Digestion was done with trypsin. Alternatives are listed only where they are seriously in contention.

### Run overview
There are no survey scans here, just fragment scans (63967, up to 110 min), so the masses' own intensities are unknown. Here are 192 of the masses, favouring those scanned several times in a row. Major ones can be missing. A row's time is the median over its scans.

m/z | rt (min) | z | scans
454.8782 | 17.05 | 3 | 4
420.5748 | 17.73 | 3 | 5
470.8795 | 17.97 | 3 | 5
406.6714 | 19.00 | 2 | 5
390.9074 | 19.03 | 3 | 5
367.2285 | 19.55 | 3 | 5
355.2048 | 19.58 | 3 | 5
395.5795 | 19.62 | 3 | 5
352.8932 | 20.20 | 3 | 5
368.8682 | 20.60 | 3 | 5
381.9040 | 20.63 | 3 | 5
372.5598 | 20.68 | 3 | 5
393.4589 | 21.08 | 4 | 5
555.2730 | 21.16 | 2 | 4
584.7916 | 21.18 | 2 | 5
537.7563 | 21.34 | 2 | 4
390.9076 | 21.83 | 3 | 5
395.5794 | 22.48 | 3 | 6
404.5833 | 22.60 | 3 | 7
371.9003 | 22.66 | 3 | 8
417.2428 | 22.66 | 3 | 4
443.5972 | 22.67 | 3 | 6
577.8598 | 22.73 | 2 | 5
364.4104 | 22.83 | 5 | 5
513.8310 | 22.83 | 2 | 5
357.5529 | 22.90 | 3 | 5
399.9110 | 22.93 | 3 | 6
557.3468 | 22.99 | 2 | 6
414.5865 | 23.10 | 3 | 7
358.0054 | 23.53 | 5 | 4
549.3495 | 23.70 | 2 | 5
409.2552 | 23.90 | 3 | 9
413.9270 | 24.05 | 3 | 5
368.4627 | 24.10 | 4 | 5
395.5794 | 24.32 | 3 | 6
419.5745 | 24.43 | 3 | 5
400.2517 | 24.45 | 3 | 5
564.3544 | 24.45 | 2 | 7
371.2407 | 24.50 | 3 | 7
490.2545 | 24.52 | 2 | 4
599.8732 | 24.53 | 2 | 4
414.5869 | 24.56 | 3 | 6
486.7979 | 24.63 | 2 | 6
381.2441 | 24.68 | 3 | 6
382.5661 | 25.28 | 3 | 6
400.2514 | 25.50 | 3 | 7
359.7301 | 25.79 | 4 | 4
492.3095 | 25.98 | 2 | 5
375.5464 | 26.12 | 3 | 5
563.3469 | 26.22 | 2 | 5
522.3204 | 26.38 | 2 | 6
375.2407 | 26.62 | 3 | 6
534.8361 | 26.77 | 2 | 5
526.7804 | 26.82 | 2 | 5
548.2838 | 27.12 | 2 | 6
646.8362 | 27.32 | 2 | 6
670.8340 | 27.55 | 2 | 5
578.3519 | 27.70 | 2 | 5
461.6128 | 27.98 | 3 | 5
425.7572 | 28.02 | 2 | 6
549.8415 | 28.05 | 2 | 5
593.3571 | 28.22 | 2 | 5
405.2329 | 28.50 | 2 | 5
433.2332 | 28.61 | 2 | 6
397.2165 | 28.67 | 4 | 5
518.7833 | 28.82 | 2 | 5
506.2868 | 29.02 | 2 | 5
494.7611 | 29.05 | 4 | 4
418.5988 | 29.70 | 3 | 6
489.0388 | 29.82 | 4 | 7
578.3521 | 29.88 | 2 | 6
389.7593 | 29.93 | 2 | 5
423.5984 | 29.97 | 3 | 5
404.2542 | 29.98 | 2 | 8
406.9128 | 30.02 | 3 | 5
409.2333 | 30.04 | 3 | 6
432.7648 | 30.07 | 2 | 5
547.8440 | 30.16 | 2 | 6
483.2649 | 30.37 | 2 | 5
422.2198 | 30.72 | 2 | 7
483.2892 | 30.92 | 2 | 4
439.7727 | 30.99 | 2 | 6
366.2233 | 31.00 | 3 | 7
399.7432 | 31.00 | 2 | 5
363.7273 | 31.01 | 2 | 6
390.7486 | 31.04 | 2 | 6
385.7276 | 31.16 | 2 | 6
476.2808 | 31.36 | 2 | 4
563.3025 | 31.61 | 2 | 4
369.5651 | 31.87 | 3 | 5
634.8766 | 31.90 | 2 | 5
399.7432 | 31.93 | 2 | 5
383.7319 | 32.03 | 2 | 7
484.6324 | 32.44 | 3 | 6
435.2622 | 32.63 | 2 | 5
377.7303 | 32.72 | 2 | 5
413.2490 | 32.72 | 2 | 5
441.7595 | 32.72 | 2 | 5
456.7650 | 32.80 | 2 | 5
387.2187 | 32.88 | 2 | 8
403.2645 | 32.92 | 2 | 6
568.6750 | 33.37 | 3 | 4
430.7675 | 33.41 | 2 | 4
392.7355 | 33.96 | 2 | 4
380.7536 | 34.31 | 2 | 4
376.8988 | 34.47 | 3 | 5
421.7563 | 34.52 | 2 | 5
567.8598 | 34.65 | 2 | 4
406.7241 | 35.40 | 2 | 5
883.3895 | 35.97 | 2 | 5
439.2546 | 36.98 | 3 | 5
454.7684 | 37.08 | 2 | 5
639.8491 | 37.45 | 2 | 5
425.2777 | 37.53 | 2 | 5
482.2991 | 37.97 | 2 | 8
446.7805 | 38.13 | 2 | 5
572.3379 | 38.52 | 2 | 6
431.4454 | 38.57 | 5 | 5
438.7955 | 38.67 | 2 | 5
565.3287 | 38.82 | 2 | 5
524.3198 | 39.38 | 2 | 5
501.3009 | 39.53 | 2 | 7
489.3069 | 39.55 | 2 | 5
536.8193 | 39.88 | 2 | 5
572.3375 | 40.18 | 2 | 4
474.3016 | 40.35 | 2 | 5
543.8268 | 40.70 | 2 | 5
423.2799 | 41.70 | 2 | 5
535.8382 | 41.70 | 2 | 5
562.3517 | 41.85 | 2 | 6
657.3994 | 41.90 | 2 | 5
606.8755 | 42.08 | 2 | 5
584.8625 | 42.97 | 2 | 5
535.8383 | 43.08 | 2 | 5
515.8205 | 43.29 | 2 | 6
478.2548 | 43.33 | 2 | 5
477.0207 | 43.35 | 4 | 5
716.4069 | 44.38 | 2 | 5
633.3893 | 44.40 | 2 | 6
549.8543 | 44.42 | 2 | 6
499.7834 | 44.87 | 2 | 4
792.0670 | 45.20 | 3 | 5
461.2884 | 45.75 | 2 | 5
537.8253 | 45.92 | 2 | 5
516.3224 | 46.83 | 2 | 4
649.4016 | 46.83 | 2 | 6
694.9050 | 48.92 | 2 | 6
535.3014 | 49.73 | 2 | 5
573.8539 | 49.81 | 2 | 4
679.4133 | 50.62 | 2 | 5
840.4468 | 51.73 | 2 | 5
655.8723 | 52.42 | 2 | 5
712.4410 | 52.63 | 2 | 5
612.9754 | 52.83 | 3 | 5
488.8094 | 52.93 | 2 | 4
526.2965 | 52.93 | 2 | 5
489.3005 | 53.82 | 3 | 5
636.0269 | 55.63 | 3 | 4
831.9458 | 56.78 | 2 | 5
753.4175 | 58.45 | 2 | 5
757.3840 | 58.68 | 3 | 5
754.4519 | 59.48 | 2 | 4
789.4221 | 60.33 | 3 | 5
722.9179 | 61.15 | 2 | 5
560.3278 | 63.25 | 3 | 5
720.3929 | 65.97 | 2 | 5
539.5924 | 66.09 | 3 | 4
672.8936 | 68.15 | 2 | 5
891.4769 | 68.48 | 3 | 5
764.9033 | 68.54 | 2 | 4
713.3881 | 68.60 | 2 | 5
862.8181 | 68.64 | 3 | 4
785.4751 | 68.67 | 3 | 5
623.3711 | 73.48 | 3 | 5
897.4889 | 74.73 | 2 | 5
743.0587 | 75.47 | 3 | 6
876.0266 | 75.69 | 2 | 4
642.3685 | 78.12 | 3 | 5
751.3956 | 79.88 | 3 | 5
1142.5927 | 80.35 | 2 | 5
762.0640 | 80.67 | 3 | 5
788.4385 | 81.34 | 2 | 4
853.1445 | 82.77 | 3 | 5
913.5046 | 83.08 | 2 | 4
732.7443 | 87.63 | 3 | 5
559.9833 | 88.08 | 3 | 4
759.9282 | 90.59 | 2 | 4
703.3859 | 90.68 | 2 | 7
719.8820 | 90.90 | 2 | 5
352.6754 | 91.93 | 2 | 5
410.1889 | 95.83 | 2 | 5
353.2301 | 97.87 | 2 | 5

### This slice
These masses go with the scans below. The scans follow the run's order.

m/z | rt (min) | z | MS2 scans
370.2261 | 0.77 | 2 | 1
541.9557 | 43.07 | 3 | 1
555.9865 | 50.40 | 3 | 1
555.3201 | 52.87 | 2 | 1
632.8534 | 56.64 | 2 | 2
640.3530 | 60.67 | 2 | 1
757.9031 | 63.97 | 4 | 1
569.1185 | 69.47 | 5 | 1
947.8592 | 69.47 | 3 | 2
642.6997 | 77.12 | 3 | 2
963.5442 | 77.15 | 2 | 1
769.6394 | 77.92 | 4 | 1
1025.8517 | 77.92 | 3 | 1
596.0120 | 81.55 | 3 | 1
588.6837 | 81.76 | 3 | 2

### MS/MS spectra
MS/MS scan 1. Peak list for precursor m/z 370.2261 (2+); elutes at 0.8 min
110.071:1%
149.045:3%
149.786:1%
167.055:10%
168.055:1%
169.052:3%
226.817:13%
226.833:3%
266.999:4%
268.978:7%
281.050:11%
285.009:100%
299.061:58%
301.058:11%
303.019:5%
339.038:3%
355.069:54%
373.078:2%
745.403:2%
Suggested sequence: unknown

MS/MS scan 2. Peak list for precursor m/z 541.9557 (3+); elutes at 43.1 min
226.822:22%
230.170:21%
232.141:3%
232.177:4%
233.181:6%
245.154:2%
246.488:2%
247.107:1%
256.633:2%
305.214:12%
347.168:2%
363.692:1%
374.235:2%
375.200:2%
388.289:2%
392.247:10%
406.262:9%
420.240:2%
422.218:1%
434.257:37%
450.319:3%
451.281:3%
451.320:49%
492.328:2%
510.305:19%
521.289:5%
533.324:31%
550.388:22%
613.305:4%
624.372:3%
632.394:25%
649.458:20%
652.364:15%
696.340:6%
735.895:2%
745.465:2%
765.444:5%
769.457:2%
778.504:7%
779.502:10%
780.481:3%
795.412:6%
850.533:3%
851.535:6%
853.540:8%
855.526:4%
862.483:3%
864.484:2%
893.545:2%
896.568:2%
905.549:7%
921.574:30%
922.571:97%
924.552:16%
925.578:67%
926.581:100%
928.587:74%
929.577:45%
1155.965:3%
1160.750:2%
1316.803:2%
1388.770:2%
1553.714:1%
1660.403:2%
Suggested sequence: [TMTpro]-SPYIVM[Oxidation]THAER
How sure: 90%
Assignments: y4++ 256.633; cleaved tag 305.214; y3 375.200; b1 392.247; y5 613.305; a3 624.372; b3 652.364; y6-CH4SO 696.340; b4 765.444; y7-CH4SO 795.412

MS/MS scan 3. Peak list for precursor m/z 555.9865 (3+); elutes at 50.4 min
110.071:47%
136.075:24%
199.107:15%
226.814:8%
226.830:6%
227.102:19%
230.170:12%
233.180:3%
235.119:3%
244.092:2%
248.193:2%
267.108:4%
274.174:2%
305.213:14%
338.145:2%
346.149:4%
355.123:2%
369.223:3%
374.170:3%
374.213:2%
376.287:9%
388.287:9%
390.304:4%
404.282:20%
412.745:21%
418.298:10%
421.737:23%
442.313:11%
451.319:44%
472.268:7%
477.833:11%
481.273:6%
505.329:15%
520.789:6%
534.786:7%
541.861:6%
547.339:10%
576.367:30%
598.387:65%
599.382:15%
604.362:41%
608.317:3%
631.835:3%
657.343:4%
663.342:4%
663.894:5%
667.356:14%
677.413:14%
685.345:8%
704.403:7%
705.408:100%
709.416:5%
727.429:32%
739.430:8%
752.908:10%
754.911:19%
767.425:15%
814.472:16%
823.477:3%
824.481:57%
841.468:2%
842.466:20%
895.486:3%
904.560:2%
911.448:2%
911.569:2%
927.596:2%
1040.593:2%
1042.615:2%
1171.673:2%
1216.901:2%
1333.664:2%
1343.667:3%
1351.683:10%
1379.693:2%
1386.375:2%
Suggested sequence: [TMTpro]-VTAEHPEFK[TMTpro]
How sure: 99%
Assignments: immonium H 110.071; int. PE-CO 199.107; int. PE 227.102; int. HP 235.119; int. EH 267.108; cleaved tag 305.213; int. AEH 338.145; int. PEF 374.170; a1 376.287; b1 404.282; y4++ 412.745; b5++ 421.737; y1 451.319; y5-H2O++ 472.268; y5++ 481.273; b2 505.329; b7++ 534.786; b3 576.367; y2 598.387; b8++ 608.317; y8++ 631.835; a4 677.413; b4 705.408; y3-H2O 709.416; y3 727.429; a5 814.472; y4 824.481; b5 842.466

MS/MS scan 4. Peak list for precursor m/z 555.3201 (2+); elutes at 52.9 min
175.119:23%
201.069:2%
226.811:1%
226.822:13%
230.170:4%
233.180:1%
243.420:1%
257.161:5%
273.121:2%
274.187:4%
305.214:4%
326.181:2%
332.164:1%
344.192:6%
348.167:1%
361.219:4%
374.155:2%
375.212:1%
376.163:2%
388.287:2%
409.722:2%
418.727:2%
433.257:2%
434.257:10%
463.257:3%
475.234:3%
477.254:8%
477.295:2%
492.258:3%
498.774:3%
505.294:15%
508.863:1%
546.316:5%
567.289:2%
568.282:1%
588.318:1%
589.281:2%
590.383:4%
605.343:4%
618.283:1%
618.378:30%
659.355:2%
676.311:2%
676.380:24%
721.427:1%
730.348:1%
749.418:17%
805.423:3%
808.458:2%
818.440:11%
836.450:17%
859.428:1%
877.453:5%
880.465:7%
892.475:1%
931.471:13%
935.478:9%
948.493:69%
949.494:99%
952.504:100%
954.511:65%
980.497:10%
Suggested sequence: [TMTpro]-EALMSVR
How sure: 99%
Assignments: y1 175.119; y2-NH3 257.161; y2 274.187; cleaved tag 305.214; int. LMS 332.164; y3-NH3 344.192; y3 361.219; b1 434.257; y4-NH3 475.234; a2 477.295; y4 492.258; b2 505.294; precursor-H2O++ 546.316; y5-NH3 588.318; a3 590.383; y5 605.343; b3 618.378; y6-NH3 659.355; y6 676.380; a4 721.427; b4 749.418; a5 808.458; b5-H2O 818.440; b5 836.450

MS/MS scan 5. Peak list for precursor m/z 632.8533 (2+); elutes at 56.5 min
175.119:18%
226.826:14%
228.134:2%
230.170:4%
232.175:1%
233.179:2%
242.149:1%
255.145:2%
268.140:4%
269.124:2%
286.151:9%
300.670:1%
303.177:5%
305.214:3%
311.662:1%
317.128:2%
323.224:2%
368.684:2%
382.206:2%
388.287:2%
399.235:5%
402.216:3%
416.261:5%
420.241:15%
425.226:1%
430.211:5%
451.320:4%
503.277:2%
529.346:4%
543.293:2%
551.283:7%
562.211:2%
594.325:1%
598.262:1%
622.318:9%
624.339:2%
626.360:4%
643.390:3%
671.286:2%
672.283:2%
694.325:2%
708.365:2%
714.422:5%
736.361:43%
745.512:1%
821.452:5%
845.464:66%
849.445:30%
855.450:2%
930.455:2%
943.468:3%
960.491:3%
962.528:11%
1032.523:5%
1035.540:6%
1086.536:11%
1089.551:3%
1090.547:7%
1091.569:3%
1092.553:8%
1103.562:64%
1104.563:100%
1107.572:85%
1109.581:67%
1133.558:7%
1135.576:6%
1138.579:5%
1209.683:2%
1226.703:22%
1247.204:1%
Suggested sequence: [TMTpro]-DMANIIQR
How sure: 99%
Assignments: y1 175.119; y2-NH3 286.151; y2 303.177; cleaved tag 305.214; int. MAN 317.128; y3-NH3 399.235; y3 416.261; b1 420.241; int. MANI 430.211; y4 529.346; b2 551.283; a3 594.325; b3 622.318; precursor-NH3++ 624.339; y5-NH3 626.360; y5 643.390; a4 708.365; y6 714.422; b4 736.361; a5 821.452; y7 845.464; b5 849.445; b6 962.528

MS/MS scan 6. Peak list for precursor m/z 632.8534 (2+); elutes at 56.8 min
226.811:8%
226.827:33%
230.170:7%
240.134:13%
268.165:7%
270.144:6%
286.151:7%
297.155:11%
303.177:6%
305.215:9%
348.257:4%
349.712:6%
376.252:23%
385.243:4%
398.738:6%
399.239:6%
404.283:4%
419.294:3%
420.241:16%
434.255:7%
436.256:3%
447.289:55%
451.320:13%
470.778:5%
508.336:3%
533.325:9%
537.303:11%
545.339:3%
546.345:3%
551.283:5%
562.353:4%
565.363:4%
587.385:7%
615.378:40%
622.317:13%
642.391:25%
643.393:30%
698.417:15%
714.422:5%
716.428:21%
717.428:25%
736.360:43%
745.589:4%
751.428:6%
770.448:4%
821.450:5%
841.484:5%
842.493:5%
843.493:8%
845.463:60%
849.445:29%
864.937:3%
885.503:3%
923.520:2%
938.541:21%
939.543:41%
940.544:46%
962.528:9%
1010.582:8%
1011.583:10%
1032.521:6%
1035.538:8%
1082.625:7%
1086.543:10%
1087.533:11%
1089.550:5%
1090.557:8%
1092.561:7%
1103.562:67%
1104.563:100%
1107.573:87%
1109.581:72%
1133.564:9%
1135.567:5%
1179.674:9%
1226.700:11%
Same precursor as scan 5 and at about the same time. Recurring here: that scan's b3, b4, b5, b6, y2, y5, y6 and y7.
Suggested sequence: [TMTpro]-DMANIIQR
How sure: 98%
Assignments: y2-NH3 286.151; y2 303.177; cleaved tag 305.215; y3-NH3 399.239; b1 420.241; b2 551.283; b3 622.317; y5 643.393; y6 714.422; b4 736.360; a5 821.450; y7 845.463; b5 849.445; b6 962.528
Likely co-fragmented peptide: [TMTpro]-AAPATPAAPAQPGLLSR, 3+, precursor 631.70. Ions: b2 447.289; y5 545.339; b4 615.378; y6 642.391; b5 716.428; y7 770.448; y8 841.484; y9 938.541

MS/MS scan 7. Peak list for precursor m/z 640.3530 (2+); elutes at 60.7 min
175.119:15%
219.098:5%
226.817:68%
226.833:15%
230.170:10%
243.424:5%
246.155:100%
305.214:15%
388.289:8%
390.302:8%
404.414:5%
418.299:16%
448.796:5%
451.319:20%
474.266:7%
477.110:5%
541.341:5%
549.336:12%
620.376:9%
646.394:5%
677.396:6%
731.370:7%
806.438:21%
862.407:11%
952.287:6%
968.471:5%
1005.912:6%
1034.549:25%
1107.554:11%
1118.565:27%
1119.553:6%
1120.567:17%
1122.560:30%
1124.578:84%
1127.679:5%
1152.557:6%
Suggested sequence: [TMTpro]-LMAGELDAR
How sure: 99%
Assignments: y1 175.119; y2 246.155; cleaved tag 305.214; a1 390.302; b1 418.299; y4 474.266; b2 549.336; b3 620.376; b4 677.396; y7 731.370; b5 806.438; y8 862.407; b7 1034.549

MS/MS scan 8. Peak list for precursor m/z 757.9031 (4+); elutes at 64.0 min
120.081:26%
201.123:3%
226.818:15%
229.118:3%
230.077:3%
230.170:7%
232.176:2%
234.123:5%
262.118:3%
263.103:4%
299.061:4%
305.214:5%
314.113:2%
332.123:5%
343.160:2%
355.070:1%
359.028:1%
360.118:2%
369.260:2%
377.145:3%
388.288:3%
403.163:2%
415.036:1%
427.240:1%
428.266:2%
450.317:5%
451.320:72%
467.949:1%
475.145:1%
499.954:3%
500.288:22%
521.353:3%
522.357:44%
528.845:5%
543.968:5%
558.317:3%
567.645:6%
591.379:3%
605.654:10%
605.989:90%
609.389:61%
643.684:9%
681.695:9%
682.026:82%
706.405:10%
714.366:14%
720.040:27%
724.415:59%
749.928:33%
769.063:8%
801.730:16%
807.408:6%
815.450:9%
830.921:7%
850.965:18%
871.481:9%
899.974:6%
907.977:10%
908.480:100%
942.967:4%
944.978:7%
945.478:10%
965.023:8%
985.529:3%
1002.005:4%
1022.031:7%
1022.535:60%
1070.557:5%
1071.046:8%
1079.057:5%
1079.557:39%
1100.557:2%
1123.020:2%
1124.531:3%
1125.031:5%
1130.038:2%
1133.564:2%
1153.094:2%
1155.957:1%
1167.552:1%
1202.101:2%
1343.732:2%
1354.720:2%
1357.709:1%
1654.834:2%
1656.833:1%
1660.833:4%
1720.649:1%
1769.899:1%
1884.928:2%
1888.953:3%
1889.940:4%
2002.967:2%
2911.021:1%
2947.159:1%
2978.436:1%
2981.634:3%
Suggested sequence: [TMTpro]-K[TMTpro]YRPETDMADLDNFDSAK[TMTpro]
How sure: 99%
Assignments: immonium F 120.081; int. DL-CO 201.123; int. DL 229.118; int. DN 230.077; int. NF-CO 234.123; int. NF 262.118; int. FD 263.103; cleaved tag 305.214; int. LDN 343.160; b1++ 369.260; int. DNF 377.145; y5-H2O++ 427.240; b5+++ 428.266; y1 451.320; b7+++ 500.288; y2 522.357; b3++ 528.845; b8+++ 543.968; b9+++ 567.645; y3-H2O 591.379; b10+++ 605.989; y3 609.389; b11+++ 643.684; b12+++ 682.026; y4-H2O 706.405; b13+++ 720.040; y4 724.415; b7++ 749.928; b14+++ 769.063; b15+++ 807.408; b8++ 815.450; b9++ 850.965; y5 871.481; b10-NH3++ 899.974; b10++ 908.480; b11++ 965.023; y6 985.529; b12++ 1022.535; b13-H2O++ 1070.557; b13-NH3++ 1071.046; b13++ 1079.557; y7 1100.557; b14++ 1153.094; b15-NH3++ 1202.101

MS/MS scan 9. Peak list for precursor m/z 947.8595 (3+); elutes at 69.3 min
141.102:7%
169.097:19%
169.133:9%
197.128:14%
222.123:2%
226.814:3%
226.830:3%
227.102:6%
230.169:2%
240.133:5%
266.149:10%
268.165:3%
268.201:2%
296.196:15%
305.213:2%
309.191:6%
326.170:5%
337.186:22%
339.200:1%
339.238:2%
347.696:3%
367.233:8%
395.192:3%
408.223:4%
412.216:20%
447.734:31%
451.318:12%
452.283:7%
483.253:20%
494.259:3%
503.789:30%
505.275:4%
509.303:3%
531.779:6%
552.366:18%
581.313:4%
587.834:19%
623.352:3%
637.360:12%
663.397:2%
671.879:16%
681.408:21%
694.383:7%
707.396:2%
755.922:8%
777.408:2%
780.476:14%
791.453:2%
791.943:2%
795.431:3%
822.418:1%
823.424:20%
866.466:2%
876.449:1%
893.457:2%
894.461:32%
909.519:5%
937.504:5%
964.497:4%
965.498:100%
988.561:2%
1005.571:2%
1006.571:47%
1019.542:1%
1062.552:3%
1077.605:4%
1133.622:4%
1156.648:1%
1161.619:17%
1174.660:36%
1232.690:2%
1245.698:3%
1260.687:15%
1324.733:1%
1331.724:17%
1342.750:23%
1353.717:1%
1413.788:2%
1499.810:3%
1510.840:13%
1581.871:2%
Suggested sequence: [TMTpro]-FGQGEAAPVVAPAPAPAPEVQ[Deamidated]TK[TMTpro]
How sure: 99%
Assignments: int. AP-CO 141.102; int. AP 169.097; int. PV-CO 169.133; int. PV 197.128; int. PE 227.102; int. AAP 240.133; int. PAP 266.149; int. APV 268.165; int. PVV 296.196; cleaved tag 305.213; int. PEV 326.170; int. APAP 337.186; int. AAPV 339.200; int. APVV 367.233; int. PAPE 395.192; y1 451.318; b1 452.283; int. PAPEV 494.259; y6++ 503.789; int. PAPAPA 505.275; b2 509.303; y2 552.366; y8++ 587.834; y9++ 623.352; b3 637.360; y3-H2O 663.397; y10++ 671.879; y3 681.408; b4 694.383; y11++ 707.396; y12++ 755.922; y4 780.476; a5 795.431; b5 823.424; a6 866.466; b6-H2O 876.449; b6 894.461; y5 909.519; a7 937.504; b7 965.498; y6-H2O 988.561; y6 1006.571; b8 1062.552; y7 1077.605; a9 1133.622; y8-H2O 1156.648; b9 1161.619; y8 1174.660; a10 1232.690; y9 1245.698; b10 1260.687; y10-H2O 1324.733; b11 1331.724; y10 1342.750; y11 1413.788; b13 1499.810; y12 1510.840; y13 1581.871

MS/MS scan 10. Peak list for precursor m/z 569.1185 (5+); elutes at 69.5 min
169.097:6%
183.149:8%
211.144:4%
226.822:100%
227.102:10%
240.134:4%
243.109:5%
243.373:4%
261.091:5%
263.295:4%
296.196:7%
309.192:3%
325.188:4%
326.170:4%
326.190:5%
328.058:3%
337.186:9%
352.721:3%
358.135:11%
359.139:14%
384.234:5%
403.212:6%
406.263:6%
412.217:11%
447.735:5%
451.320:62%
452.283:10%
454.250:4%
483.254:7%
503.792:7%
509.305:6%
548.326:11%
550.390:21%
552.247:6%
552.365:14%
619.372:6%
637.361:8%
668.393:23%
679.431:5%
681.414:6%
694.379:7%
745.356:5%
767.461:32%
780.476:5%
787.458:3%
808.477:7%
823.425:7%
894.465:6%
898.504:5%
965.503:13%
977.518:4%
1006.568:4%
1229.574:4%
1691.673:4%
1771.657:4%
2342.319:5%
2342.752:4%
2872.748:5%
Same neutral mass as scan 9, in a different charge state and at about the same time. Shared peaks include scan 9's b6, b7, y1, y2, y3, y4, y6 and y6++.
Suggested sequence: [TMTpro]-FGQGEAAPVVAPAPAPAPEVQ[Deamidated]TK[TMTpro]
How sure: 99%
Assignments: int. AAP 240.134; int. GQG 243.109; int. PVV 296.196; int. PEV 326.170; int. APAP 337.186; y1 451.320; b1 452.283; y6++ 503.792; b2 509.305; y2 552.365; b3 637.361; y3 681.414; b4 694.379; y4 780.476; b5 823.425; b6 894.465; b7 965.503; y6 1006.568

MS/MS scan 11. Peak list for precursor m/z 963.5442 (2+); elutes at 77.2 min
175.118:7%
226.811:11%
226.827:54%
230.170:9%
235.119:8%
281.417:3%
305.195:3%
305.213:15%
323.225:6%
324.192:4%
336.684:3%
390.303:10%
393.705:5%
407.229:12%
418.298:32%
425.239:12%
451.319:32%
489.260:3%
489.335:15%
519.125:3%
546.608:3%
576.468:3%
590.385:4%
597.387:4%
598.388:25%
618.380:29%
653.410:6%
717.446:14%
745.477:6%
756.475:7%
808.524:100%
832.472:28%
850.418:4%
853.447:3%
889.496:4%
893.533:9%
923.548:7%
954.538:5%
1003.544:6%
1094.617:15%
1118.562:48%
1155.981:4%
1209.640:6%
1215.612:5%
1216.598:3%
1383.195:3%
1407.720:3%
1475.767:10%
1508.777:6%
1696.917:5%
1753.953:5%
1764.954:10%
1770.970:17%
Suggested sequence: [TMTpro]-IAEVDGNDPLFK[TMTpro]
How sure: 99%
Assignments: cleaved tag 305.213; a1 390.303; b1 418.298; y1 451.319; b2 489.335; a3 590.385; y2 598.388; b3 618.380; b4 717.446; y4 808.524; b5 832.472; b6 889.496; y5 923.548; precursor-H2O++ 954.538; b7 1003.544; y7 1094.617; b8 1118.562; y8 1209.640; b9 1215.612; b11 1475.767; y11 1508.777

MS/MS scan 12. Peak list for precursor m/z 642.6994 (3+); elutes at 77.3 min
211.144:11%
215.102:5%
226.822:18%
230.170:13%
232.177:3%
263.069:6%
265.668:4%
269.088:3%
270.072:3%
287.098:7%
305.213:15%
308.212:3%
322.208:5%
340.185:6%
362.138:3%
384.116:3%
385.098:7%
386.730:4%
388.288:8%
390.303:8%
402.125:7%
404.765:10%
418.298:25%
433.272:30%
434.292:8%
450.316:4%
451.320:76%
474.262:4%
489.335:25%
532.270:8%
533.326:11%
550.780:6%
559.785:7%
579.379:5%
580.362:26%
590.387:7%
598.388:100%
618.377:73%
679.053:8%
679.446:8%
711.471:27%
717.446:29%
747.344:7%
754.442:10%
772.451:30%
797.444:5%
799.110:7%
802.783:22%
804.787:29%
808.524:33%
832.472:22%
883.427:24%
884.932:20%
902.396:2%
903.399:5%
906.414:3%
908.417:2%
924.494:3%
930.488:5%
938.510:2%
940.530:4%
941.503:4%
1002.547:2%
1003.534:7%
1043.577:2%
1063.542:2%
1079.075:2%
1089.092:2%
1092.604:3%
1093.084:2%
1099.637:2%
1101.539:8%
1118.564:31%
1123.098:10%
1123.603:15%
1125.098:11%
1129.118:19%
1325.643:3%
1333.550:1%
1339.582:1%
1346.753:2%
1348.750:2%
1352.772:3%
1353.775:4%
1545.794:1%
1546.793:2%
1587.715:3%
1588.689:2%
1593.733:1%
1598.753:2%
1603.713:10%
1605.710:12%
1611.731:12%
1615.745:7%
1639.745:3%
The same neutral mass as scan 11, in a different charge state and at about the same time. Shared peaks include that scan's b3, b4, b5, b7, b8, y1, y2 and y4.
Suggested sequence: [TMTpro]-IAEVDGNDPLFK[TMTpro]
How sure: 99%
Assignments: int. PL 211.144; int. VD 215.102; int. DGN 287.098; cleaved tag 305.213; a1 390.303; int. DGND 402.125; y4++ 404.765; b1 418.298; y1-NH3 434.292; y1 451.320; b2 489.335; a3 590.387; y2 598.388; b3 618.377; y3 711.471; b4 717.446; y4 808.524; b5 832.472; b7 1003.534; b8-NH3 1101.539; b8 1118.564

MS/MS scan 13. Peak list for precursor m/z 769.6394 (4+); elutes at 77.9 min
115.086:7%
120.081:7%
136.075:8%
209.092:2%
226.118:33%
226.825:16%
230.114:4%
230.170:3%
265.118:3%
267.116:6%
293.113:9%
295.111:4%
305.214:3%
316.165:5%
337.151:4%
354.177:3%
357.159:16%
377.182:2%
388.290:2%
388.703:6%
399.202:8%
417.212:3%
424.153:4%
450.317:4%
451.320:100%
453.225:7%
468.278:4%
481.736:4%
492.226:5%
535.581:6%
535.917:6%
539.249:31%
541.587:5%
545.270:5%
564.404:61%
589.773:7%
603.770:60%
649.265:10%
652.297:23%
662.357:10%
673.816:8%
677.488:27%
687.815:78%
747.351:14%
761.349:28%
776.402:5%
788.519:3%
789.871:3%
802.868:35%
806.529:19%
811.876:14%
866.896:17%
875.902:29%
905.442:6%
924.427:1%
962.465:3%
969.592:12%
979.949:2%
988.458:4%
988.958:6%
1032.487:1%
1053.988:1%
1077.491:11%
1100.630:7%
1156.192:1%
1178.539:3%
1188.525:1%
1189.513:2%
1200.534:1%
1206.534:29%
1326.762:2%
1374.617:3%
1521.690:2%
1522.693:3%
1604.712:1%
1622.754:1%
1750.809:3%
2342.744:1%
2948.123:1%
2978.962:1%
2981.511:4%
Suggested sequence: [TMTpro]-YGHNEGDEPAFTQPQMYELIK[TMTpro]
How sure: 99%
Assignments: immonium F 120.081; immonium Y 136.075; int. QP 226.118; int. TQ 230.114; int. YE-CO 265.118; int. MY-CO 267.116; int. YE 293.113; int. MY 295.111; cleaved tag 305.214; int. PAF 316.165; int. QPQ 354.177; int. PQM 357.159; int. FTQ 377.182; b4++ 388.703; int. PAFT 417.212; int. MYE 424.153; y1 451.320; b5++ 453.225; b1 468.278; b6++ 481.736; b7++ 539.249; int. PAFTQ 545.270; y2 564.404; b8++ 603.770; int. PQMYE 649.265; b9++ 652.297; b3 662.357; y3 677.488; b10++ 687.815; b11++ 761.349; b4 776.402; y4-H2O 788.519; b12-H2O++ 802.868; y4 806.529; b12++ 811.876; b13-H2O++ 866.896; b13++ 875.902; b5 905.442; b14++ 924.427; b6 962.465; y5 969.592; b15-NH3++ 979.949; b15++ 988.458; b15++ isotope 988.958; b16++ 1053.988; b7 1077.491; y6 1100.630; a8 1178.539; b8-H2O 1188.525; b8-NH3 1189.513; b8 1206.534; b10 1374.617; b11 1521.690; b11 isotope 1522.693; b13 1750.809

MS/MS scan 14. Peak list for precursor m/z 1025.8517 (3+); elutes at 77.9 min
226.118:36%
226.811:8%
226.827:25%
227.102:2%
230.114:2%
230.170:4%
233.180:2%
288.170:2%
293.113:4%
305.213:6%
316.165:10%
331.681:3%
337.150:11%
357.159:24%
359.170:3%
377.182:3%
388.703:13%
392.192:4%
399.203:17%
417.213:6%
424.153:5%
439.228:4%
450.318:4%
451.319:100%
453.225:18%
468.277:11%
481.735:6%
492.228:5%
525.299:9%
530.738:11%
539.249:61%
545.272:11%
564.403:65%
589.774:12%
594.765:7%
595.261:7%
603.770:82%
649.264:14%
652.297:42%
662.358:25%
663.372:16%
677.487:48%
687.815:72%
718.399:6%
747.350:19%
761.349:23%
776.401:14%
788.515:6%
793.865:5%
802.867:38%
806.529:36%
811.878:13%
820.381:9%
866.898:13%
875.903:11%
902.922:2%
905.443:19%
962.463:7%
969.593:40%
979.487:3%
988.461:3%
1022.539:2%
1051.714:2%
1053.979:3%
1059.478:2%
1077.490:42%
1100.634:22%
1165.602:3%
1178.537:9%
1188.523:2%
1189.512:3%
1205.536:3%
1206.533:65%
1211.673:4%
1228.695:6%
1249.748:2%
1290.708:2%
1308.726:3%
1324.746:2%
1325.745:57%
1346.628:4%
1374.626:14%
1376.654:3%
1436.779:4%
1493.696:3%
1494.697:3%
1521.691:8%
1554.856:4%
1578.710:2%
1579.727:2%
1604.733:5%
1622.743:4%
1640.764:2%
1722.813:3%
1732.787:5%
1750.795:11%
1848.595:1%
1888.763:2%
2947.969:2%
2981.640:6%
Same neutral mass as scan 13, at another charge and at about the same time. Shared peaks include scan 13's b15++, b16++, y1, y2, y3, y4, y5 and y6.
Suggested sequence: [TMTpro]-YGHNEGDEPAFTQPQMYELIK[TMTpro]
How sure: 99%
Assignments: int. QP 226.118; int. EP 227.102; int. TQ 230.114; int. YE 293.113; cleaved tag 305.213; int. PAF 316.165; b3++ 331.681; int. PQM 357.159; int. FTQ-H2O 359.170; int. FTQ 377.182; b4++ 388.703; int. PAFT 417.213; int. MYE 424.153; y1 451.319; b5++ 453.225; b1 468.277; b6++ 481.735; b2 525.299; b7-NH3++ 530.738; b7++ 539.249; int. PAFTQ 545.272; y2 564.403; b8-H2O++ 594.765; b8-NH3++ 595.261; b8++ 603.770; int. PQMYE 649.264; b9++ 652.297; b3 662.358; y8++ 663.372; y3 677.487; b10++ 687.815; y9-H2O++ 718.399; b11++ 761.349; b4 776.401; y4-H2O 788.515; b12-H2O++ 802.867; y4 806.529; b12++ 811.878; b13-H2O++ 866.898; b13++ 875.903; b5 905.443; b6 962.463; y5 969.593; b15++ 988.461; b16++ 1053.979; b7-H2O 1059.478; b7 1077.490; y6 1100.634; a8 1178.537; b8-H2O 1188.523; b8-NH3 1189.512; b8 1206.533; y7-NH3 1211.673; y7 1228.695; y8-NH3 1308.726; y8 1325.745; a10 1346.628; b10 1374.626; y9-NH3 1436.779; a11 1493.696; a11 isotope 1494.697; b11 1521.691; y10 1554.856; b12-H2O 1604.733; b12 1622.743; a13 1722.813; b13-H2O 1732.787; b13 1750.795

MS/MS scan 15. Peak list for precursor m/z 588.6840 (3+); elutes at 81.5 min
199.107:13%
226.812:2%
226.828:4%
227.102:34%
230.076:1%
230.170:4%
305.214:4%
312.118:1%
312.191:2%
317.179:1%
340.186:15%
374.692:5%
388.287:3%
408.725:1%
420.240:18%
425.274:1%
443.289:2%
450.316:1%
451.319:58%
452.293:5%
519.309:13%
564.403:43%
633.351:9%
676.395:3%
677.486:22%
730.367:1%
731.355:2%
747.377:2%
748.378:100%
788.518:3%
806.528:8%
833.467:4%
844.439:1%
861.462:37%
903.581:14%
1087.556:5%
Suggested sequence: [TMTpro]-DVNDLPELLK[TMTpro]
How sure: 99%
Assignments: int. PE-CO 199.107; int. PE 227.102; int. ND 230.076; cleaved tag 305.214; int. LPE 340.186; b1 420.240; y5-H2O++ 443.289; y1 451.319; y5++ 452.293; b2 519.309; y2 564.403; b3 633.351; y3 677.486; b4-H2O 730.367; b4-NH3 731.355; b4 748.378; y4-H2O 788.518; y4 806.528; a5 833.467; b5-NH3 844.439; b5 861.462; y5 903.581; b7 1087.556

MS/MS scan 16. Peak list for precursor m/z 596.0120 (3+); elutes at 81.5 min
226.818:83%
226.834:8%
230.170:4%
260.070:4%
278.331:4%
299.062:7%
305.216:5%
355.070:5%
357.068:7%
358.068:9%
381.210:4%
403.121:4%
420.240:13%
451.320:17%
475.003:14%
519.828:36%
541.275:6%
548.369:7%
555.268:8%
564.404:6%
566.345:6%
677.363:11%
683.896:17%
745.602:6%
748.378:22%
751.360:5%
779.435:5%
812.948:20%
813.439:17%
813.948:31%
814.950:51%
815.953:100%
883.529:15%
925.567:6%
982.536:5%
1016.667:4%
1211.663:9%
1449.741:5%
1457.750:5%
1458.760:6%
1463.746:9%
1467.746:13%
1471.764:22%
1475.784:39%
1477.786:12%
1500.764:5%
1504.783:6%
Compared with scan 15, this peptide measures about 21.98 Da heavier. Shared peaks include scan 15's b1, b4, y1 and y2. Shifted by that mass: scan 15's y5 to 925.567.
Suggested sequence: [TMTpro]-DVNDLPELLK[TMTpro] with a sodium ion in place of a proton (+21.982 Da) (unlocalised)
How sure: 90%
Assignments: cleaved tag 305.216; b1 420.240; y1 451.320; y6++ 519.828; y2 564.404; y9++ 683.896; b4 748.378; y5 925.567

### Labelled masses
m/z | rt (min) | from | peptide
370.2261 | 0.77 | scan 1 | unknown
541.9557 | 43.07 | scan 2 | [TMTpro]-SPYIVM[Oxidation]THAER
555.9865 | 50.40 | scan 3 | [TMTpro]-VTAEHPEFK[TMTpro]
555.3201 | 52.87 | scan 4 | [TMTpro]-EALMSVR
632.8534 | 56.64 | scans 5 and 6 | [TMTpro]-DMANIIQR
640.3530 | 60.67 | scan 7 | [TMTpro]-LMAGELDAR
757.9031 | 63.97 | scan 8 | [TMTpro]-K[TMTpro]YRPETDMADLDNFDSAK[TMTpro]
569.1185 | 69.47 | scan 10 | [TMTpro]-FGQGEAAPVVAPAPAPAPEVQ[Deamidated]TK[TMTpro]
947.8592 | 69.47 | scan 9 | [TMTpro]-FGQGEAAPVVAPAPAPAPEVQ[Deamidated]TK[TMTpro]
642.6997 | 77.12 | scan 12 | [TMTpro]-IAEVDGNDPLFK[TMTpro]
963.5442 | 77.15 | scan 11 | [TMTpro]-IAEVDGNDPLFK[TMTpro]
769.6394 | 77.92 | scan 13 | [TMTpro]-YGHNEGDEPAFTQPQMYELIK[TMTpro]
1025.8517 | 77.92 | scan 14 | [TMTpro]-YGHNEGDEPAFTQPQMYELIK[TMTpro]
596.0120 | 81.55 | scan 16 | [TMTpro]-DVNDLPELLK[TMTpro] + a sodium ion in place of a proton (+21.982 Da) (site open)
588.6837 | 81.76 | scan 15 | [TMTpro]-DVNDLPELLK[TMTpro]